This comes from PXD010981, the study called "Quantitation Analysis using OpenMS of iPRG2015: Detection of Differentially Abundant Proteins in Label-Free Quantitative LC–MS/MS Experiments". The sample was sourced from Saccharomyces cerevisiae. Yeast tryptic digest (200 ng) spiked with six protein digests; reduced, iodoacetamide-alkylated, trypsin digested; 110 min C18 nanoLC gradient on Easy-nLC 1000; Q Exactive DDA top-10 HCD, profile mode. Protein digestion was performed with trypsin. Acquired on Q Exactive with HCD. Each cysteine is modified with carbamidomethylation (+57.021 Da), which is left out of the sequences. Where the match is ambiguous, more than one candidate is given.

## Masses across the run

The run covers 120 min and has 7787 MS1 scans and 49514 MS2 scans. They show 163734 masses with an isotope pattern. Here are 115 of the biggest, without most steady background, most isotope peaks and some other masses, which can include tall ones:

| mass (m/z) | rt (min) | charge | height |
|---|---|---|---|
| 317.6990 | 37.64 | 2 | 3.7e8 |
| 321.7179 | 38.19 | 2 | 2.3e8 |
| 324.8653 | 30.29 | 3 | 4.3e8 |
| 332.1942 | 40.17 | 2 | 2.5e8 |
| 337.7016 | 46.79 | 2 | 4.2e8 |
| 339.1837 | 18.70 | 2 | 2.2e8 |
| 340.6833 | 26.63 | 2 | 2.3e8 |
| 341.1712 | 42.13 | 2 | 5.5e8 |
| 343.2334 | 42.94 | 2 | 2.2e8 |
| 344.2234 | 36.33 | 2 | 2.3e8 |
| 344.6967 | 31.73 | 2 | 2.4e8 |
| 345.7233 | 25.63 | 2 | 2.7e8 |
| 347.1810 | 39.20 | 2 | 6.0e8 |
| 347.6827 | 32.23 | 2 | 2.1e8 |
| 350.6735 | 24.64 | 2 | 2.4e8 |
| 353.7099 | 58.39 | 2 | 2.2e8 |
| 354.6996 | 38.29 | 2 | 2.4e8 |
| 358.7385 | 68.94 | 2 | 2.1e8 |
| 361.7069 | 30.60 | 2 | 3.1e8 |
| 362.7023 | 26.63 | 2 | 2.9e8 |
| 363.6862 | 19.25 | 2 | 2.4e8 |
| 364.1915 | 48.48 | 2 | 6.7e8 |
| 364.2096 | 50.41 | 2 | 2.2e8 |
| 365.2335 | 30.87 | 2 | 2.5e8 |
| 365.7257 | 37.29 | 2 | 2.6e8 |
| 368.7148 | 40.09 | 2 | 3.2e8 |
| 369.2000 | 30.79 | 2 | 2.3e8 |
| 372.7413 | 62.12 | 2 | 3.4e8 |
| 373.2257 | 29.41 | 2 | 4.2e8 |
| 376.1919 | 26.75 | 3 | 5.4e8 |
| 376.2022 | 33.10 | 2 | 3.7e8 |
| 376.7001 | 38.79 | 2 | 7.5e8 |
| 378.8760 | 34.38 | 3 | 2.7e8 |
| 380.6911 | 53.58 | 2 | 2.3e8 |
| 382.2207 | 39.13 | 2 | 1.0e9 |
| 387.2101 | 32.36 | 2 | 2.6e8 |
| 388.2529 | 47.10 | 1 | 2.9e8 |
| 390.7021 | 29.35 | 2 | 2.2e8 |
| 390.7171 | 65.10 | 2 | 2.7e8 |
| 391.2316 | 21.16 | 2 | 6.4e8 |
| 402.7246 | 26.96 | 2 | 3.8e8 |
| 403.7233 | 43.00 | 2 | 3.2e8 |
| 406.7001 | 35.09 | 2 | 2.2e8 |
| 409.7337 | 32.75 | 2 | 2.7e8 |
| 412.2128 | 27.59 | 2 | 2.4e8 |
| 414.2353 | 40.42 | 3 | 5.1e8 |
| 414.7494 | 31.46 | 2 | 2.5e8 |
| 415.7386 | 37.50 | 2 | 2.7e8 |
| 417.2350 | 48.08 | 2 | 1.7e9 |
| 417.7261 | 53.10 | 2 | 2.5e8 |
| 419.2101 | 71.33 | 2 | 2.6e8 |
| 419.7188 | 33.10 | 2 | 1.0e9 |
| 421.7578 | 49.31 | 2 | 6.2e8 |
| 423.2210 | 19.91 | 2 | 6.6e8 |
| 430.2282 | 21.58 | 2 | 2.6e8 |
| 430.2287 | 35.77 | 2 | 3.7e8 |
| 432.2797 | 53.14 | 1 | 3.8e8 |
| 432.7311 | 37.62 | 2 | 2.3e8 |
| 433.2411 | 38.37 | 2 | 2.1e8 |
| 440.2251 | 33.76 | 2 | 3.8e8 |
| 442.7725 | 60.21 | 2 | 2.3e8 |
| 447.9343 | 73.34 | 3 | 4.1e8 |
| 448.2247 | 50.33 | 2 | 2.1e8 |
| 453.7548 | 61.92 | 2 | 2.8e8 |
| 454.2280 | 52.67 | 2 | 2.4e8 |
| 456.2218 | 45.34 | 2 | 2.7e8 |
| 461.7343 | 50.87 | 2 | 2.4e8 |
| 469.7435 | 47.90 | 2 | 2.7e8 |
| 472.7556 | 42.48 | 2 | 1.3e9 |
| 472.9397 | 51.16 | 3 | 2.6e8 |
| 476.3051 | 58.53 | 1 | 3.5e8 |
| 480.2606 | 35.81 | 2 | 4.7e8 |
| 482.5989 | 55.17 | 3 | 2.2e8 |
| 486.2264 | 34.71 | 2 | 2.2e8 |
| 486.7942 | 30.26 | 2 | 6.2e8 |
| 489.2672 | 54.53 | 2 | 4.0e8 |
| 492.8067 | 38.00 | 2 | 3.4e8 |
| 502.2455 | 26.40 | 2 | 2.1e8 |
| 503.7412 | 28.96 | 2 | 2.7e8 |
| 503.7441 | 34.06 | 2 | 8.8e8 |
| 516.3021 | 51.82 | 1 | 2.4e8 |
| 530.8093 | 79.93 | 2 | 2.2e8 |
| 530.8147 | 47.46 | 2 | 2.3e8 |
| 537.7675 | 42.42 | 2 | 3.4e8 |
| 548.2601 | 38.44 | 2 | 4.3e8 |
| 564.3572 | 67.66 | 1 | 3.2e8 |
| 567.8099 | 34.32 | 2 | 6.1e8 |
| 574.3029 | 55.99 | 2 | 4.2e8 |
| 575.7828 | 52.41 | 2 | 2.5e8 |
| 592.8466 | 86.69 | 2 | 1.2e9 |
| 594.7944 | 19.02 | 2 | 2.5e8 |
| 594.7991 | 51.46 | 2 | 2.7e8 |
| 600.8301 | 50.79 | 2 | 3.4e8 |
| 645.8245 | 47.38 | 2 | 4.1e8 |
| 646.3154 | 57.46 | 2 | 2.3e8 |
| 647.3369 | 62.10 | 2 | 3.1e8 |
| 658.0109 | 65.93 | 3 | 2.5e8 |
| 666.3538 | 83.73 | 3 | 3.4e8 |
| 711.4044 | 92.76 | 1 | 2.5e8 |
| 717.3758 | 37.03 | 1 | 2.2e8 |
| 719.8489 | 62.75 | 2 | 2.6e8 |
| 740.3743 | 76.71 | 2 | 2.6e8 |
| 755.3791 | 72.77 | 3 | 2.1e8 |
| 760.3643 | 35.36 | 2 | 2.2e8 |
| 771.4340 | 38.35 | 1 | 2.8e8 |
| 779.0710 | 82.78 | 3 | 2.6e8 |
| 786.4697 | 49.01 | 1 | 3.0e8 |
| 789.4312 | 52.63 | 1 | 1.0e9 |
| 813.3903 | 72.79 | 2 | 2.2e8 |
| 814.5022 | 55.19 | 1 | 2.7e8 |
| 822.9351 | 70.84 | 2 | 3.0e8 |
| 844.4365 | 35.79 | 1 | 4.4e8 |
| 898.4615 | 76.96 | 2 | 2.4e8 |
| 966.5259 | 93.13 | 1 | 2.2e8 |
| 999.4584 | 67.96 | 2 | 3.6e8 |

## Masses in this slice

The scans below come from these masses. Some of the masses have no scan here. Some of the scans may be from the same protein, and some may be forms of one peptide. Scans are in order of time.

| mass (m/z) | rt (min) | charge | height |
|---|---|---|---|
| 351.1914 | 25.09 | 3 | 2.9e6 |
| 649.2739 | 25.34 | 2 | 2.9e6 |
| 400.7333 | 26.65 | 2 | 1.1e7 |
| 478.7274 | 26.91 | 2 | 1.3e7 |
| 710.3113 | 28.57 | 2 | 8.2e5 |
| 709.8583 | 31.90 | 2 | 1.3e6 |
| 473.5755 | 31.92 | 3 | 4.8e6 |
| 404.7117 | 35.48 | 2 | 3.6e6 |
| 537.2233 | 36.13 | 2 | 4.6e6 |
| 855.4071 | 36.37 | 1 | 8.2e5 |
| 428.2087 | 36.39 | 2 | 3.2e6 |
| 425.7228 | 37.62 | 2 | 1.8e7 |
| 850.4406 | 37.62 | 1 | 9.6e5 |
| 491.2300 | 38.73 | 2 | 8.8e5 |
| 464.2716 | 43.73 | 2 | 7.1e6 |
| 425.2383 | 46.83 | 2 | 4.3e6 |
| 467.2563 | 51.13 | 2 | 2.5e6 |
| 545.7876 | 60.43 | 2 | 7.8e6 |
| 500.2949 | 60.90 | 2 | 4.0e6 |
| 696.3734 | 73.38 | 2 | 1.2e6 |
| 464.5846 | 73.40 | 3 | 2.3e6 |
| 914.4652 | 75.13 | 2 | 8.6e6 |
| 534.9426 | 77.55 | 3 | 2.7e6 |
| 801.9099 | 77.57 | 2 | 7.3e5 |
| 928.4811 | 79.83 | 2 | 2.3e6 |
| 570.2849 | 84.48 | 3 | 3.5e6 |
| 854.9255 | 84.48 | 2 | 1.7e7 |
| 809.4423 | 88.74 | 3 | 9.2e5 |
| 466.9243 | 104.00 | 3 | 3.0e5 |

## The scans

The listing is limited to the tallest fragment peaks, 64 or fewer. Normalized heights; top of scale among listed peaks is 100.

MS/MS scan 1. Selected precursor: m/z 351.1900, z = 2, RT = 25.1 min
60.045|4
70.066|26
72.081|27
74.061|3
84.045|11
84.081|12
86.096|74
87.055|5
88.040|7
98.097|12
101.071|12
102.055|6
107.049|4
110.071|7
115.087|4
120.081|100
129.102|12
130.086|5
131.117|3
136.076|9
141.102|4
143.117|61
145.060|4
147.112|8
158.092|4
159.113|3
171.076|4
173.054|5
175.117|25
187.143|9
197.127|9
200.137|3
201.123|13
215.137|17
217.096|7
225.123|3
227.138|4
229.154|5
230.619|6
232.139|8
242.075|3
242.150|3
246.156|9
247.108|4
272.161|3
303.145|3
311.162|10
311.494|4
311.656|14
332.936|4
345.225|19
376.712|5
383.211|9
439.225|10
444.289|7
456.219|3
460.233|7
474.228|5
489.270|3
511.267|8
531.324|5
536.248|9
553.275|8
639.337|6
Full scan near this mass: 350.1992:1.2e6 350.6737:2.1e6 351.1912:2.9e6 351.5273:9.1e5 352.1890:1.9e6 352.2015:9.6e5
Peak assignments: no ion series assigned
Suggested sequence: unidentified

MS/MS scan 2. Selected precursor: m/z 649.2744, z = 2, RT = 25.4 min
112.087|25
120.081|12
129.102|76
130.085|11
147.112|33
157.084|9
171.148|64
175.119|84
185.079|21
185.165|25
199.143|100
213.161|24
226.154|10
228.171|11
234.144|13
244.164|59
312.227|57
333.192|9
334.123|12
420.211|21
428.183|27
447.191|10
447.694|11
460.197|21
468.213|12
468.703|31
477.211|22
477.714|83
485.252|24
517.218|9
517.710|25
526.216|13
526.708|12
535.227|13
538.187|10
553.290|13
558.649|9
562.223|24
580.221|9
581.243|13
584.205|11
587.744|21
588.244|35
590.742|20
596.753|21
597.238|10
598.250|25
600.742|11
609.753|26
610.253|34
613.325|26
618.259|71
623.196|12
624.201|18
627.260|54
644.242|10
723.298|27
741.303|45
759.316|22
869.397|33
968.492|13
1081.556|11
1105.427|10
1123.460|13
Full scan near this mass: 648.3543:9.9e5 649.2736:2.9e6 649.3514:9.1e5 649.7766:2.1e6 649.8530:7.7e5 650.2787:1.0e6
Peak assignments: no ion series assigned
Suggested sequence: unidentified

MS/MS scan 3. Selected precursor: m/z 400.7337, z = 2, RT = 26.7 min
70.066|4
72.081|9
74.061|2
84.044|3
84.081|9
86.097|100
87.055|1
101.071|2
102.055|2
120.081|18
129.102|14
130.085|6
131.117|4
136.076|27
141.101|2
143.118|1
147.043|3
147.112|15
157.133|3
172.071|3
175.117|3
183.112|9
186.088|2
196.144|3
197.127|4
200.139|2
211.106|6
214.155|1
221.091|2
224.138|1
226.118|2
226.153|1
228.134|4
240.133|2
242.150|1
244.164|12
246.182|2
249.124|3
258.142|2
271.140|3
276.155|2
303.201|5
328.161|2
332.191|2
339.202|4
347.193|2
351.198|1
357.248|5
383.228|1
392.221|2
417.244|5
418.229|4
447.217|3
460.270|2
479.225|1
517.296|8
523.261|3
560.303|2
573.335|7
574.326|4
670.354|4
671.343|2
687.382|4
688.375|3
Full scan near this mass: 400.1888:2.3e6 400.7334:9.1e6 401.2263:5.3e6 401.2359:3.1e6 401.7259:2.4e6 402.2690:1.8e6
Peak assignments:
147.112  y1
246.182  y2
303.201  y3
417.244  y4
573.335  y6
687.382  y7
228.134  b2
129.102  y1-H2O
130.085  y1-NH3
670.354  y7-NH3
211.106  b2-NH3
200.139  a2
392.221  precursor-NH3++
172.071  internal NG
271.140  internal NGV
328.161  internal GVNG
72.081  imm. V
84.081  imm. K-NH3
86.097  imm. L/I
87.055  imm. N
Suggested sequence: LNGVNGVK
Match probability: 0.99
Source protein: Phosphoribosylaminoimidazole-succinocarboxamide synthase (ADE1, P27616)

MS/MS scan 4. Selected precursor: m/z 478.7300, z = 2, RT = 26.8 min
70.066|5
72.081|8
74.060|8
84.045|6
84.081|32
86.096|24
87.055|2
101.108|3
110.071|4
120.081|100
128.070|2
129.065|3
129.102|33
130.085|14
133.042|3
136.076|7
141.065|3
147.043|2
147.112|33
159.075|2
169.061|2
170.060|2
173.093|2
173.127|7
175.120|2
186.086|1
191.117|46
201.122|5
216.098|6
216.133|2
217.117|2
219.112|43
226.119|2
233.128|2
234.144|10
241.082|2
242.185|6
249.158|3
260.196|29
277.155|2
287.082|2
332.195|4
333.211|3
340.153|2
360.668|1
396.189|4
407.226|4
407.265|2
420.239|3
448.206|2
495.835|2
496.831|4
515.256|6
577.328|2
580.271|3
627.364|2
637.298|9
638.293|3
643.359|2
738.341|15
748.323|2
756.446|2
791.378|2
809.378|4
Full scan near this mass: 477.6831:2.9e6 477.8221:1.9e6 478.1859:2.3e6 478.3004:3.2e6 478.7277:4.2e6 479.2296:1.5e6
Peak assignments:
147.112  y1
234.144  y2
333.211  y3
420.239  y4
580.271  y5
637.298  y6
738.341  y7
809.378  y8
219.112  b2
129.102  y1-H2O
130.085  y1-NH3
216.133  y2-H2O
217.117  y2-NH3
360.668  y7-H2O++
791.378  y8-H2O
396.189  y8-H2O++
191.117  a2
141.065  internal TG-H2O
159.075  internal TG
173.093  internal AT
72.081  imm. V
74.060  imm. T
84.081  imm. K-NH3
101.108  imm. K
120.081  imm. F
133.042  imm. C(cam)
Suggested sequence: FATGCSVSK
Match probability: 0.99
Source protein: Translation machinery-associated protein 22 (TMA22, P47089)

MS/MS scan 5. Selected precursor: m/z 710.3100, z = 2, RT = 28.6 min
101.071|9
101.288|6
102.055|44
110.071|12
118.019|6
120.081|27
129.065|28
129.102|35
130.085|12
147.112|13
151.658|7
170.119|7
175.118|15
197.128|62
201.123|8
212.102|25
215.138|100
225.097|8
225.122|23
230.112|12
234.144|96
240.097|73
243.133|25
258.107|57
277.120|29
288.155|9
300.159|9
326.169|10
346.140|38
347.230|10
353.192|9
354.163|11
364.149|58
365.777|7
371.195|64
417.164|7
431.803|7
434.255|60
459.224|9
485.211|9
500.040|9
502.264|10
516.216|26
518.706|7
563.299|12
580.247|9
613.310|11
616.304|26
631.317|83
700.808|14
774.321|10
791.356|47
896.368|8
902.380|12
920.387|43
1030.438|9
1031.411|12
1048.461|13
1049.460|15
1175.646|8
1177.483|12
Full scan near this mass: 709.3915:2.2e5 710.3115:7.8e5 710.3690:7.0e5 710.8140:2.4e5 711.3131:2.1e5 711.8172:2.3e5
Peak assignments:
147.112  y1
234.144  y2
631.317  y5
791.356  y6
920.387  y7
1048.461  y8
1177.483  y9
243.133  b2
129.102  y1-H2O
130.085  y1-NH3
353.192  y3-H2O
613.310  y5-H2O
774.321  y6-NH3
902.380  y7-H2O
1030.438  y8-H2O
516.216  y8-NH3++
580.247  y9-H2O++
225.122  b2-H2O
354.163  b3-H2O
1031.411  b8-H2O
102.055  a1
215.138  a2
225.097  internal HS
230.112  internal EQ-CO
240.097  internal EQ-H2O
258.107  internal EQ
485.211  internal PYHS
101.071  imm. Q
110.071  imm. H
1049.460  y8 13C
Suggested sequence: ELEQECPYHSK
Match probability: 0.99
Source protein: Prolyl 3,4-dihydroxylase TPA1 (TPA1, P40032)

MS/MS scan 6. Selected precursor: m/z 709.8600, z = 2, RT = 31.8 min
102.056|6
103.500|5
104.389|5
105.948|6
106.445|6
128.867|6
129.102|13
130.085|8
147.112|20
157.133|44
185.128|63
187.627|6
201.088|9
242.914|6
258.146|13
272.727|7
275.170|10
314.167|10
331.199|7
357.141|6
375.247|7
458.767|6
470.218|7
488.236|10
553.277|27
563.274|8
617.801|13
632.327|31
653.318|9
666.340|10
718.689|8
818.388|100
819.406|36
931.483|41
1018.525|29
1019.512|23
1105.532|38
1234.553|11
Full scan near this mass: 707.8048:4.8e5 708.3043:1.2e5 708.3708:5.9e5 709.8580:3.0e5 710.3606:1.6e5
Peak assignments:
147.112  y1
632.327  y5
818.388  y7
931.483  y8
1018.525  y9
1105.532  y10
553.277  y10++
617.801  y11++
653.318  y12++
185.128  b2
314.167  b3
488.236  b5
129.102  y1-H2O
130.085  y1-NH3
258.146  y2-H2O
470.218  b5-H2O
563.274  b11-H2O++
157.133  a2
201.088  internal AE
102.056  imm. E
Suggested sequence: LAESSIGEAREEK
Match probability: 0.99
Source protein: Translation machinery-associated protein 22 (TMA22, P47089)

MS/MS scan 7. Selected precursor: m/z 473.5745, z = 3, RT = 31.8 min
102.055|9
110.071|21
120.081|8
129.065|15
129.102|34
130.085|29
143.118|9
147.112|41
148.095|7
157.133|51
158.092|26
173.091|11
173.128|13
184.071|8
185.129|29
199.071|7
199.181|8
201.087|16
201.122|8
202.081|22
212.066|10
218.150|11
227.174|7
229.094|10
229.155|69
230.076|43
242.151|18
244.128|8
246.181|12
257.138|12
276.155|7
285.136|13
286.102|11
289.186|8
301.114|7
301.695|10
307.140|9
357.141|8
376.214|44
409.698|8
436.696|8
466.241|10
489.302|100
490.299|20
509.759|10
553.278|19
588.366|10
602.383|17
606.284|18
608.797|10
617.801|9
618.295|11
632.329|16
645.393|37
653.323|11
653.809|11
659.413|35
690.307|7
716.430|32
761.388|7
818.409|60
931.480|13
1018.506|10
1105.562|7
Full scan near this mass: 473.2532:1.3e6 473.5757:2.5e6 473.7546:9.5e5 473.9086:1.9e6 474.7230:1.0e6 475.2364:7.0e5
The same neutral mass as scan 6, in a different charge state and at about the same time. Recurring here: that scan's b2, y1, y5, y8, y9, y10++, y11++ and y12++.
Peak assignments:
147.112  y1
276.155  y2
632.329  y5
761.388  y6
818.409  y7
409.698  y7++
931.480  y8
466.241  y8++
1018.506  y9
509.759  y9++
1105.562  y10
553.278  y10++
617.801  y11++
653.323  y12++
185.129  b2
129.102  y1-H2O
130.085  y1-NH3
608.797  y11-H2O++
157.133  a2
102.055  imm. E
Suggested sequence: LAESSIGEAREEK
Match probability: 0.99
Source protein: Translation machinery-associated protein 22 (TMA22, P47089)

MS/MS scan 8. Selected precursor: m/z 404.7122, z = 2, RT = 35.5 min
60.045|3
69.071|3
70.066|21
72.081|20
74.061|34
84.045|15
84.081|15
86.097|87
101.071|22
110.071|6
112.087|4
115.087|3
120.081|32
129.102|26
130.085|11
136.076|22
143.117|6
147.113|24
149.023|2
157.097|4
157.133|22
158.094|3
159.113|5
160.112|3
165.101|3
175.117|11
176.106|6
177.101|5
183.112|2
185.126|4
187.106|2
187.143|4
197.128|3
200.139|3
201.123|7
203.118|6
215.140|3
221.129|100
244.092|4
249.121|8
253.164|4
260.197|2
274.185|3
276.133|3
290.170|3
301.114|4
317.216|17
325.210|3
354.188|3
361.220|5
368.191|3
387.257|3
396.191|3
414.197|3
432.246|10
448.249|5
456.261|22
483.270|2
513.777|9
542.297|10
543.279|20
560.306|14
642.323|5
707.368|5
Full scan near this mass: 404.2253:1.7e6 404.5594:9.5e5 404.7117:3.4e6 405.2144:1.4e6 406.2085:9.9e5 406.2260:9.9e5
Peak assignments:
147.113  y1
260.197  y2
317.216  y3
432.246  y4
560.306  y5
707.368  y6
354.188  y6++
249.121  b2
129.102  y1-H2O
130.085  y1-NH3
542.297  y5-H2O
543.279  y5-NH3
74.061  a1
221.129  a2
244.092  internal QD
276.133  internal FQ
301.114  internal QDG
414.197  internal QDGL
84.045  imm. Q-NH3
84.081  imm. K-NH3
86.097  imm. L/I
101.071  imm. Q
120.081  imm. F
Suggested sequence: TFQDGLK
Match probability: 0.99
Source protein: Prolyl 3,4-dihydroxylase TPA1 (TPA1, P40032)

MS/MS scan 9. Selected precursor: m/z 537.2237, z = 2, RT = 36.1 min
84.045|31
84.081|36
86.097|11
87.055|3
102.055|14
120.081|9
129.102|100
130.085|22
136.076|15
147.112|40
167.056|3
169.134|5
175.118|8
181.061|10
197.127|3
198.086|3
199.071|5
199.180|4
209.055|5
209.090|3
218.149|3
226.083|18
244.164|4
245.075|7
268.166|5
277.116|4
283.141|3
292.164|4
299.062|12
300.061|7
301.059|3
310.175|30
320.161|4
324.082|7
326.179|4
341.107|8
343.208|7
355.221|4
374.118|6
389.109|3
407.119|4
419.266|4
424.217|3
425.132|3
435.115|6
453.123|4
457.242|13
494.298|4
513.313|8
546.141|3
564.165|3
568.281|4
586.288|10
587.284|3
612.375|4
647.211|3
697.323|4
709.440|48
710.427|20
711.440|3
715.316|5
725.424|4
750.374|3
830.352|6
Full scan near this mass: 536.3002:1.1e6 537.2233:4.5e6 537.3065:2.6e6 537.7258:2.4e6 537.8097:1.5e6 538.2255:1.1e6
Peak assignments:
147.112  y1
310.175  y2
457.242  y3
586.288  y4
830.352  y6
129.102  y1-H2O
130.085  y1-NH3
292.164  y2-H2O
568.281  y4-H2O
697.323  y5-H2O
226.083  b2-H2O
341.107  b3-H2O
102.055  a1
374.118  internal DEE
84.045  imm. E-H2O
84.081  imm. K-NH3
87.055  imm. N
120.081  imm. F
136.076  imm. Y
Suggested sequence: ENDEEFYK
Match probability: 0.99
Source protein: 26S proteasome regulatory subunit RPN2 (RPN2, P32565)

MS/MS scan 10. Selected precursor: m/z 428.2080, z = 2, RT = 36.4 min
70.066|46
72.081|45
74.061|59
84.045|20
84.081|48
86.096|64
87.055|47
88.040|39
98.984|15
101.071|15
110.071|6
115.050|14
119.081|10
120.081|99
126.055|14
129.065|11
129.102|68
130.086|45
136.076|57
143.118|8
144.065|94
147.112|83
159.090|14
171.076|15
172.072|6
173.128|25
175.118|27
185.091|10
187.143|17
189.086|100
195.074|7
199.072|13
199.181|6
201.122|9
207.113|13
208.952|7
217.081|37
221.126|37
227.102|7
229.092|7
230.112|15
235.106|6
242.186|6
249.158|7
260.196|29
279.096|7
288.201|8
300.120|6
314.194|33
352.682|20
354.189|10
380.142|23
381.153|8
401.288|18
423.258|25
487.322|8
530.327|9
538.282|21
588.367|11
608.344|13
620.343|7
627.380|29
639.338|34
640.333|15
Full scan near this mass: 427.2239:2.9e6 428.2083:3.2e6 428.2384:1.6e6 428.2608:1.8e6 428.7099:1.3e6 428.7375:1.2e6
Peak assignments:
147.112  y1
260.196  y2
423.258  y3
538.282  y4
639.338  y5
217.081  b2
129.102  y1-H2O
130.086  y1-NH3
242.186  y2-H2O
199.072  b2-H2O
300.120  b3-H2O
88.040  a1
189.086  a2
380.142  internal TDY
74.061  imm. T
84.081  imm. K-NH3
86.096  imm. L/I
136.076  imm. Y
Suggested sequence: DTTDYLK
Match probability: 0.85
Source protein: 26S proteasome regulatory subunit RPN2 (RPN2, P32565)
Looks chimeric with: GGNPELIR/2 at m/z 428.24, with b2 115.050, y1 175.118, b3 229.092, y2 288.201, y3 401.288, y4 530.327, y5 627.380

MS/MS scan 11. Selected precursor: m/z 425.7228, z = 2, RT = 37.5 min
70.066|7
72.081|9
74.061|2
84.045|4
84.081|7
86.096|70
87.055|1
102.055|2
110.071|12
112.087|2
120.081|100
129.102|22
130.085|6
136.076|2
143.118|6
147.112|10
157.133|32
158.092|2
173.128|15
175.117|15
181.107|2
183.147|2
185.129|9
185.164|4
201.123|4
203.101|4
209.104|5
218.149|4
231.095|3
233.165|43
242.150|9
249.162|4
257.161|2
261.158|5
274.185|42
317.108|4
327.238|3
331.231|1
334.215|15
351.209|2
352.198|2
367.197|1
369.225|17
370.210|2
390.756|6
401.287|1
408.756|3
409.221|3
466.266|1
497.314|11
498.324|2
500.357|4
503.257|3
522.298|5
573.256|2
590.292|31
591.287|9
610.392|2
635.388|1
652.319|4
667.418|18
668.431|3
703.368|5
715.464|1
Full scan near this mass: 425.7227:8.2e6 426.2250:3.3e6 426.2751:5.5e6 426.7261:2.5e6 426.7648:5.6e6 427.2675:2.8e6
Peak assignments:
175.117  y1
274.185  y2
503.257  y4
590.292  y5
703.368  y6
261.158  b2
158.092  y1-NH3
257.161  y2-NH3
573.256  y5-NH3
233.165  a2
173.128  internal LS-CO
201.123  internal LS
317.108  internal SND
72.081  imm. V
86.096  imm. L/I
87.055  imm. N
112.087  imm. R-NH3
120.081  imm. F
Suggested sequence: FLSNDVR
Match probability: 0.98
Source protein: Phosphoribosylaminoimidazole-succinocarboxamide synthase (ADE1, P27616)
Looks chimeric with: AIGIKPPR/2 at m/z 426.28, with b2 185.129, b3 242.150, y3 369.225, y4 497.314, y6 667.418

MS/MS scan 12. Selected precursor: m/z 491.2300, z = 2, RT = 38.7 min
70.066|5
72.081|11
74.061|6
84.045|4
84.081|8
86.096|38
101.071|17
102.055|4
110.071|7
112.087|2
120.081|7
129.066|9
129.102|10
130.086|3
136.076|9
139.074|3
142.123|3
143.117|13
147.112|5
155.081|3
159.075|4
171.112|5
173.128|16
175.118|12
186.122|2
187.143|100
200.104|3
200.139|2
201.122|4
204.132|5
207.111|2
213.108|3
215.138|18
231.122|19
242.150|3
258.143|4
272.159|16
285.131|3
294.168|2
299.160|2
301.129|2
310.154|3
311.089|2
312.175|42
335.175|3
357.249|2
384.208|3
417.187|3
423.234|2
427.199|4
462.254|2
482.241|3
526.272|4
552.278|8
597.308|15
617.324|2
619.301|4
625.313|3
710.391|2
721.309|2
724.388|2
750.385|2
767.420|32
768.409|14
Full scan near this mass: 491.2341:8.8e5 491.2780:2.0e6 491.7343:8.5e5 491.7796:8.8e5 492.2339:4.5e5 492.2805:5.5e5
Peak assignments:
147.112  y1
204.132  y2
335.175  y3
482.241  y4
619.301  y5
310.154  y5++
427.199  y7++
129.066  b2
200.104  b3
129.102  y1-H2O
130.086  y1-NH3
186.122  y2-H2O
101.071  a2
84.081  imm. K-NH3
110.071  imm. H
120.081  imm. F
136.076  imm. Y
Suggested sequence: GAAYHFMGK
Match probability: 0.90
Source protein: ATP synthase subunit K, mitochondrial (ATP19, P81451)

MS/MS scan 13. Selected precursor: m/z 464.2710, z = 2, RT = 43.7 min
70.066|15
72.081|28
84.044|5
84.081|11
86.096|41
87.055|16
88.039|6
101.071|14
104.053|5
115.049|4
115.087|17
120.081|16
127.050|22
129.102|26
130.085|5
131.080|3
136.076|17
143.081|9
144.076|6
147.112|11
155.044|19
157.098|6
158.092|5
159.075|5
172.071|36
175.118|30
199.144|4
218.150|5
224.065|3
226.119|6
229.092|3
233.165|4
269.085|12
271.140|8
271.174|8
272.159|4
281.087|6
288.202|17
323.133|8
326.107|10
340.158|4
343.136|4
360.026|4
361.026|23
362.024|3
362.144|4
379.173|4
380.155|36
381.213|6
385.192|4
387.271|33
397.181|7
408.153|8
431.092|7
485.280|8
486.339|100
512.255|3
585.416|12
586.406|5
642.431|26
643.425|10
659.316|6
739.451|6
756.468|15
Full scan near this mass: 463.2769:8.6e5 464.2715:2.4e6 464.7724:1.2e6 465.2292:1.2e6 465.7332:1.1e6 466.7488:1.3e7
Peak assignments:
175.118  y1
288.202  y2
387.271  y3
486.339  y4
585.416  y5
642.431  y6
756.468  y7
172.071  b2
343.136  b4
158.092  y1-NH3
271.174  y2-NH3
739.451  y7-NH3
155.044  b2-NH3
269.085  b3-NH3
326.107  b4-NH3
144.076  a2
129.102  internal GV-CO
157.098  internal GV
199.144  internal VV
229.092  internal NN
271.140  internal NGV
72.081  imm. V
86.096  imm. L/I
87.055  imm. N
Suggested sequence: GNNGVVVLR
Match probability: 0.99
Source protein: 26S proteasome regulatory subunit RPN2 (RPN2, P32565)

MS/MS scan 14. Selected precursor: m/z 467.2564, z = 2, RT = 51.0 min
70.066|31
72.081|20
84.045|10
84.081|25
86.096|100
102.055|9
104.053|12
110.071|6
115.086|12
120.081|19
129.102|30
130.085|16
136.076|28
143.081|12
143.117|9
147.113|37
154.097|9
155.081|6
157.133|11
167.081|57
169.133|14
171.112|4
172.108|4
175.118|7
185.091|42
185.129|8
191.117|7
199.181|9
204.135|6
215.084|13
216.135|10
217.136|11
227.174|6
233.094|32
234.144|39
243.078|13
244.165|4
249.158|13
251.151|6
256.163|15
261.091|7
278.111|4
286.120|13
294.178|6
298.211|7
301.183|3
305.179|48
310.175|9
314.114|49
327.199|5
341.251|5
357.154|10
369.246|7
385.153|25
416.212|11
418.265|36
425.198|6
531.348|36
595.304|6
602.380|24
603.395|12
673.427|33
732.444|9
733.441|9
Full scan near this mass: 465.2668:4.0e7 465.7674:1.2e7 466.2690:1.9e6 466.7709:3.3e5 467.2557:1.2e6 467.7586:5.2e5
Peak assignments:
147.113  y1
234.144  y2
305.179  y3
418.265  y4
531.348  y5
602.380  y6
673.427  y7
261.091  b2
129.102  y1-H2O
130.085  y1-NH3
216.135  y2-H2O
243.078  b2-H2O
314.114  b3-H2O
385.153  b4-H2O
102.055  a1
233.094  a2
115.086  internal AA-CO
143.081  internal AA
157.133  internal AL-CO
185.129  internal AL
199.181  internal LI-CO
227.174  internal LI
256.163  internal AAL
298.211  internal ALI
369.246  internal AALI
84.045  imm. E-H2O
84.081  imm. K-NH3
86.096  imm. L/I
104.053  imm. M
Suggested sequence: EMAALIASK
Match probability: 0.99
Source protein: 26S proteasome regulatory subunit RPN2 (RPN2, P32565)

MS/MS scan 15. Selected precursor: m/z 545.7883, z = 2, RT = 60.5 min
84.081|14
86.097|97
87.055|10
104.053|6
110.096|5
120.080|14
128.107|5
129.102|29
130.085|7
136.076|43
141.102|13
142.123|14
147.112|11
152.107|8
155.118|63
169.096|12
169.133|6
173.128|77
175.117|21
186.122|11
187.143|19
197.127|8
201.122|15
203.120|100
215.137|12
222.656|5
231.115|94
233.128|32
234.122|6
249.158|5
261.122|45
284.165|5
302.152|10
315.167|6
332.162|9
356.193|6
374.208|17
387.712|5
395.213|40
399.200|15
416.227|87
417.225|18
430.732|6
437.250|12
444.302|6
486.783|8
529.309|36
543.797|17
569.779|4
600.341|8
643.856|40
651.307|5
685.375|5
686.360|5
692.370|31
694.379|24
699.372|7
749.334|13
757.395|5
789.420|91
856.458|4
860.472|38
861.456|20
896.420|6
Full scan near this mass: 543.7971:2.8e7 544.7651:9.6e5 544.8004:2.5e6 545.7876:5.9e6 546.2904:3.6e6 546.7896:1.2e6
Peak assignments:
175.117  y1
416.227  y4
529.309  y5
692.370  y6
789.420  y7
395.213  y7++
430.732  y8++
231.115  b2
302.152  b3
399.200  b4
203.120  a2
141.102  internal AP-CO
169.096  internal AP
233.128  internal PY-CO
261.122  internal PY
374.208  internal PYL
86.097  imm. L/I
104.053  imm. M
136.076  imm. Y
Suggested sequence: VMAPYLPGSR
Match probability: 0.99
Source protein: 26S proteasome regulatory subunit RPN2 (RPN2, P32565)

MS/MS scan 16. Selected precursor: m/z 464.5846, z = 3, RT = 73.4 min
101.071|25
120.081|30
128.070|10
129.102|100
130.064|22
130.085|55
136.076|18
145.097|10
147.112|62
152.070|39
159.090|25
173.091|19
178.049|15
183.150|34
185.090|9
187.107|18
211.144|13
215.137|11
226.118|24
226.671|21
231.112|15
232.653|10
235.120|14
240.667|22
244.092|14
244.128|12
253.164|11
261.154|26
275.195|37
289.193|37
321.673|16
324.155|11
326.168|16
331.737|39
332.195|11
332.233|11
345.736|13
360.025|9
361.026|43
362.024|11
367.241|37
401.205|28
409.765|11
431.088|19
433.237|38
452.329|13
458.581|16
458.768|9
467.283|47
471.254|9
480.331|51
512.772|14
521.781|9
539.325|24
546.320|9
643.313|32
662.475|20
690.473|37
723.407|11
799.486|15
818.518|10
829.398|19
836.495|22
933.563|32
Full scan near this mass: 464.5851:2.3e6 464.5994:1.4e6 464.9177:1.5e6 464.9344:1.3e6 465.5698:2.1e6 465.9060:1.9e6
Peak assignments:
147.112  y1
261.154  y2
332.195  y3
433.237  y4
546.320  y5
129.102  y1-H2O
130.085  y1-NH3
244.128  y2-NH3
643.313  b5-NH3
321.673  b5-H2O++
829.398  b6-NH3
471.254  b7-H2O++
521.781  b8-H2O++
101.071  a1
458.581  precursor-H2O+++
120.081  imm. F
159.090  imm. W
Suggested sequence: QFLRDWLTANK
Match probability: 0.95
Source protein: Phosphoribosylaminoimidazole-succinocarboxamide synthase (ADE1, P27616)

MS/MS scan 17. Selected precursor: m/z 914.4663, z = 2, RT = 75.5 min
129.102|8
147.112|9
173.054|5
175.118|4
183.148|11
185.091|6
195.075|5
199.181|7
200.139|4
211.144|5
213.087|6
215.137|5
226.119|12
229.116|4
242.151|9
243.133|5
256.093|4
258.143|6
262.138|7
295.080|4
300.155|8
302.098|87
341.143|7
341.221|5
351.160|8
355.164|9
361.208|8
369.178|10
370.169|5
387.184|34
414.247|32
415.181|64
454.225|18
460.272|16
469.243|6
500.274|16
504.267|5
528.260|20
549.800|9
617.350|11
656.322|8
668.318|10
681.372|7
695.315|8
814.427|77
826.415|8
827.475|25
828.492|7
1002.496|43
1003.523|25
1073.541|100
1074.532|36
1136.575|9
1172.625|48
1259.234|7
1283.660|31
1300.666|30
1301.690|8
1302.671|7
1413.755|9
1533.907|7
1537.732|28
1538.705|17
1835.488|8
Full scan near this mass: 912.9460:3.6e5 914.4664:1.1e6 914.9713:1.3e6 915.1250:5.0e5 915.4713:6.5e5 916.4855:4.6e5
Peak assignments: no ion series assigned
Suggested sequence: unidentified

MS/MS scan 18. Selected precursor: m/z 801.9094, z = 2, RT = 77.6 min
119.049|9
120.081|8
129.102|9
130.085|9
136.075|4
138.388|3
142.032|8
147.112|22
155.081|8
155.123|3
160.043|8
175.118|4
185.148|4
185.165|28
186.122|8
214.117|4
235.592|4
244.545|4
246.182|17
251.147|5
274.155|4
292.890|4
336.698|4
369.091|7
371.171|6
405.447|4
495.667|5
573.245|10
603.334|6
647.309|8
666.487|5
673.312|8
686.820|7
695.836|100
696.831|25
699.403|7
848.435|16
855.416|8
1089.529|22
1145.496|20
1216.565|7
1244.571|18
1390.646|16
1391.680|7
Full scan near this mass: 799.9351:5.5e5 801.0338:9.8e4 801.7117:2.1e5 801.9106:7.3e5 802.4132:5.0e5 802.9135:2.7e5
Peak assignments:
147.112  y1
246.182  y2
603.334  y5
855.416  y7
1089.529  y9
647.309  y11++
1390.646  y12
695.836  y12++
129.102  y1-H2O
130.085  y1-NH3
686.820  y12-H2O++
185.165  a2
155.081  internal PG
673.312  internal PGFSFH
120.081  imm. F
Suggested sequence: VLPGFSFHDVEEVK
Match probability: 0.99
Source protein: Prolyl 3,4-dihydroxylase TPA1 (TPA1, P40032)

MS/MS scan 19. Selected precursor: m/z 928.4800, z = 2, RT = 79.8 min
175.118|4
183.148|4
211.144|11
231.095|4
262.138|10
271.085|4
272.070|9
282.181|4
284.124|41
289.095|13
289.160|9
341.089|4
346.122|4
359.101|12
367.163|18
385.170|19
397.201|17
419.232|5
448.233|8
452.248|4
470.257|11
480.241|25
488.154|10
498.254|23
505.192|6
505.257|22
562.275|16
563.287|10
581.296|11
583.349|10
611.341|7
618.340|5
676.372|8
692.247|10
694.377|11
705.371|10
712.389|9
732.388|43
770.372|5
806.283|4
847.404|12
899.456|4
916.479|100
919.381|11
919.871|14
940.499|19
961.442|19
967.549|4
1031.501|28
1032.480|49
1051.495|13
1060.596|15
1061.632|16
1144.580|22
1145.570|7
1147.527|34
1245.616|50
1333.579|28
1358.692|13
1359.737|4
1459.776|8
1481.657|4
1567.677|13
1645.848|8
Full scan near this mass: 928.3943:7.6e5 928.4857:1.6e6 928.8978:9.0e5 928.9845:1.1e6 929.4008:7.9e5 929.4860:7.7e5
Peak assignments:
262.138  y2
448.233  y4
505.257  y5
618.340  y6
705.371  y7
916.479  y9
1031.501  y10
1144.580  y11
1245.616  y12
1358.692  y13
1459.776  y14
1645.848  y16
211.144  b2
282.181  b3
397.201  b4
498.254  b5
611.341  b6
712.389  b7
940.499  b9
899.456  y9-NH3
480.241  b5-H2O
694.377  b7-H2O
183.148  a2
470.257  a5
284.124  internal PAD
385.170  internal PADT
Suggested sequence: LPADTITLDPNSIGSVDK
Match probability: 0.99
Source protein: U3 small nucleolar RNA-associated protein 7 (UTP7, P40055)

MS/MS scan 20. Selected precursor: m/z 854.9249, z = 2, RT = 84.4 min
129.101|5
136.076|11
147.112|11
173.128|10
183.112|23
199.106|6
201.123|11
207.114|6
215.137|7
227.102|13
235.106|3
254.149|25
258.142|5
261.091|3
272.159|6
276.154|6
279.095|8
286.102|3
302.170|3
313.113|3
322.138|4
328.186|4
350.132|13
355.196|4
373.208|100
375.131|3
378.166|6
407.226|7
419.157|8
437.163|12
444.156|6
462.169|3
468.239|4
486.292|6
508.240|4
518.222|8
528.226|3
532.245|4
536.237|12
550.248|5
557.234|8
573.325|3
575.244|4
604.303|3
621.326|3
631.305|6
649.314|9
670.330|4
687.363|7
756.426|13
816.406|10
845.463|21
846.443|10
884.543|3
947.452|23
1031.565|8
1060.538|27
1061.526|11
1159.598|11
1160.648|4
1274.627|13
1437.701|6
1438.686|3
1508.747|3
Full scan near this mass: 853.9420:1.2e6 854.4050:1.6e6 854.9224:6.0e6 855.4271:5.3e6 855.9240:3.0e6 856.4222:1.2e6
Peak assignments:
147.112  y1
276.154  y2
373.208  y3
486.292  y4
573.325  y5
687.363  y6
816.406  y7
947.452  y8
1060.538  y9
1159.598  y10
1274.627  y11
1437.701  y12
1508.747  y13
201.123  b2
272.159  b3
550.248  b5
649.314  b6
129.101  y1-H2O
258.142  y2-H2O
355.196  y3-H2O
670.330  y6-NH3
183.112  b2-H2O
254.149  b3-H2O
532.245  b5-H2O
631.305  b6-H2O
173.128  a2
621.326  a6
199.106  internal PE-CO
207.114  internal AY-CO
227.102  internal PE
235.106  internal AY
261.091  internal ME
279.095  internal YD
322.138  internal SAY
328.186  internal DVI
350.132  internal AYD
375.131  internal MEN
378.166  internal YDV
437.163  internal SAYD
136.076  imm. Y
Suggested sequence: ISAYDVIMENSIPEK
Match probability: 0.99
Source protein: Phosphoribosylaminoimidazole-succinocarboxamide synthase (ADE1, P27616)

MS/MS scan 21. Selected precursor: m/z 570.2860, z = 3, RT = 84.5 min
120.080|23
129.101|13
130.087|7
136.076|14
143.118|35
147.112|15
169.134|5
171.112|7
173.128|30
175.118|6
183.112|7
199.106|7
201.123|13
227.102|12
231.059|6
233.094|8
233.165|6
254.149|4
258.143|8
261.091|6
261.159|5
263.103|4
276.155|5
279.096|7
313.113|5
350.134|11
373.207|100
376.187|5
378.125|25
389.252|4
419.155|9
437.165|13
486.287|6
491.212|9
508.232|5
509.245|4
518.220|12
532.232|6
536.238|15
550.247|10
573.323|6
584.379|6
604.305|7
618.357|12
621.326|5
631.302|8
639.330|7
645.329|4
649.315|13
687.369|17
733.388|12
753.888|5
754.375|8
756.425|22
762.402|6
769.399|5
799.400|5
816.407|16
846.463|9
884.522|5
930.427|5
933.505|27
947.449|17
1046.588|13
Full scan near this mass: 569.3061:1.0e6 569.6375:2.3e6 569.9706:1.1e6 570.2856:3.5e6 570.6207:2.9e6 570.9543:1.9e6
The same neutral mass as scan 20, at another charge and at about the same time. The peaks in common include scan 20's y1, y2, y3, y4, y5, y6, y7 and y8.
Peak assignments:
147.112  y1
276.155  y2
373.207  y3
486.287  y4
573.323  y5
687.369  y6
816.407  y7
947.449  y8
201.123  b2
550.247  b5
649.315  b6
762.402  b7
129.101  y1-H2O
130.087  y1-NH3
258.143  y2-H2O
930.427  y8-NH3
183.112  b2-H2O
254.149  b3-H2O
631.302  b6-H2O
173.128  a2
621.326  a6
199.106  internal PE-CO
227.102  internal PE
233.094  internal ME-CO
261.091  internal ME
279.096  internal YD
350.134  internal AYD
437.165  internal SAYD
136.076  imm. Y
Suggested sequence: ISAYDVIMENSIPEK
Match probability: 0.99
Source protein: Phosphoribosylaminoimidazole-succinocarboxamide synthase (ADE1, P27616)

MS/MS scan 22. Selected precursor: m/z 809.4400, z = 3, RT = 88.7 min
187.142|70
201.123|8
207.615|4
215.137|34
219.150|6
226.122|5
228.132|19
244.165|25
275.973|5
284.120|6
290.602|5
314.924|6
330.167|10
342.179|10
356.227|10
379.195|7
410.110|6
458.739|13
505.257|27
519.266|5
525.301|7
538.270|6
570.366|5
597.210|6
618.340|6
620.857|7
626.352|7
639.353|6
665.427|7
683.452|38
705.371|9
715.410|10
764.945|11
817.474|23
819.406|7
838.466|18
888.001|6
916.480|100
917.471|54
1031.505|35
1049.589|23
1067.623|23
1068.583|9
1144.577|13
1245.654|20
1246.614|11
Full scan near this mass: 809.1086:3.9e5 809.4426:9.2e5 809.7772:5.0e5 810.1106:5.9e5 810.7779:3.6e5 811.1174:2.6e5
Peak assignments:
505.257  y5
618.340  y6
705.371  y7
819.406  y8
916.480  y9
458.739  y9++
1031.505  y10
1144.577  y11
1245.654  y12
215.137  b2
570.366  b5
683.452  b6
1067.623  b10
665.427  b6-H2O
1049.589  b10-H2O
525.301  b10-H2O++
187.142  a2
201.123  internal SI
228.132  internal LN
330.167  internal DTI
356.227  internal LNK
Suggested sequence: TLLNKLPADTITLDPNSIGSVDK as its M+1 isotope
Match probability: 0.99
Source protein: U3 small nucleolar RNA-associated protein 7 (UTP7, P40055)

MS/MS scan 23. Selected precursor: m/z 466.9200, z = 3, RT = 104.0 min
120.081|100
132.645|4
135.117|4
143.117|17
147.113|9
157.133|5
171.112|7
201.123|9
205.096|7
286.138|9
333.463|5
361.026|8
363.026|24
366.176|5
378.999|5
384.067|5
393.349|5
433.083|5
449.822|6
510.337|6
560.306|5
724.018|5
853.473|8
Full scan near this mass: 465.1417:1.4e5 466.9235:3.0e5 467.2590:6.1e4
Peak assignments: no ion series assigned
Suggested sequence: no confident match

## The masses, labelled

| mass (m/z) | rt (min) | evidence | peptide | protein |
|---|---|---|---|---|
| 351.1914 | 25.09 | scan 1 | unlabelled | - |
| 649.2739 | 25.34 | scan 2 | unlabelled | - |
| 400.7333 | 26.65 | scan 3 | LNGVNGVK | ADE1 |
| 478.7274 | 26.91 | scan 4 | FATGCSVSK | TMA22 |
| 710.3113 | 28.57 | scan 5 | ELEQECPYHSK | TPA1 |
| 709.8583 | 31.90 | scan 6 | LAESSIGEAREEK | TMA22 |
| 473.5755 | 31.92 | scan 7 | LAESSIGEAREEK | TMA22 |
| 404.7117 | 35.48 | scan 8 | TFQDGLK | TPA1 |
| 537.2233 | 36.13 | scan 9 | ENDEEFYK | RPN2 |
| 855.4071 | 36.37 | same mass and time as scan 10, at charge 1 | DTTDYLK | RPN2 |
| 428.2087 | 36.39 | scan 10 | DTTDYLK | RPN2 |
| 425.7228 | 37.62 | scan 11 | FLSNDVR | ADE1 |
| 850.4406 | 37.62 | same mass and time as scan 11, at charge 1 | FLSNDVR | ADE1 |
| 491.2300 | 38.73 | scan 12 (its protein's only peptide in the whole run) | GAAYHFMGK | ATP19 (rests on one peptide) |
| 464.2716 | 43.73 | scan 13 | GNNGVVVLR | RPN2 |
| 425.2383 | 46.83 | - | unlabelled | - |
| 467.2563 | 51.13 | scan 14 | EMAALIASK | RPN2 |
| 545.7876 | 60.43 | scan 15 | VMAPYLPGSR | RPN2 |
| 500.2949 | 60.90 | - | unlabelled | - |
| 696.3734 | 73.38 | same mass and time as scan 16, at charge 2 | QFLRDWLTANK | ADE1 |
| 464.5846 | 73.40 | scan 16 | QFLRDWLTANK | ADE1 |
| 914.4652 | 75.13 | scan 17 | unlabelled | - |
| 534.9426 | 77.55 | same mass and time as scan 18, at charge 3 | VLPGFSFHDVEEVK | TPA1 |
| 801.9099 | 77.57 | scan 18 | VLPGFSFHDVEEVK | TPA1 |
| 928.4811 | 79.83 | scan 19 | LPADTITLDPNSIGSVDK | UTP7 |
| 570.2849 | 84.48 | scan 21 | ISAYDVIMENSIPEK | ADE1 |
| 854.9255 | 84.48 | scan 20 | ISAYDVIMENSIPEK | ADE1 |
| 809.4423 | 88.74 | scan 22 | TLLNKLPADTITLDPNSIGSVDK as its M+1 isotope | UTP7 |
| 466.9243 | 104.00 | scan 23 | unlabelled | - |

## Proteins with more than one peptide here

- Scans 3, 11, 16, 20 and 21: 4 peptides of Phosphoribosylaminoimidazole-succinocarboxamide synthase (ADE1, P27616). These scans cover residues 39-53, 67-73 and 261-279 of its 306 residues.
- Scans 4, 6 and 7: 2 peptides of Translation machinery-associated protein 22 (TMA22, P47089). These scans cover residues 59-71 and 136-144 of its 198 residues.
- Scans 5, 8 and 18: 3 peptides of Prolyl 3,4-dihydroxylase TPA1 (TPA1, P40032). These scans cover residues 38-44, 220-233 and 387-397 of its 644 residues.
- Scans 9, 10, 13, 14 and 15: 5 peptides of 26S proteasome regulatory subunit RPN2 (RPN2, P32565). These scans cover residues 59-67, 385-394, 418-424, 851-858 and 898-906 of its 945 residues.
- Scans 19 and 22: 2 peptides of U3 small nucleolar RNA-associated protein 7 (UTP7, P40055). These scans cover residues 432-454 of its 554 residues.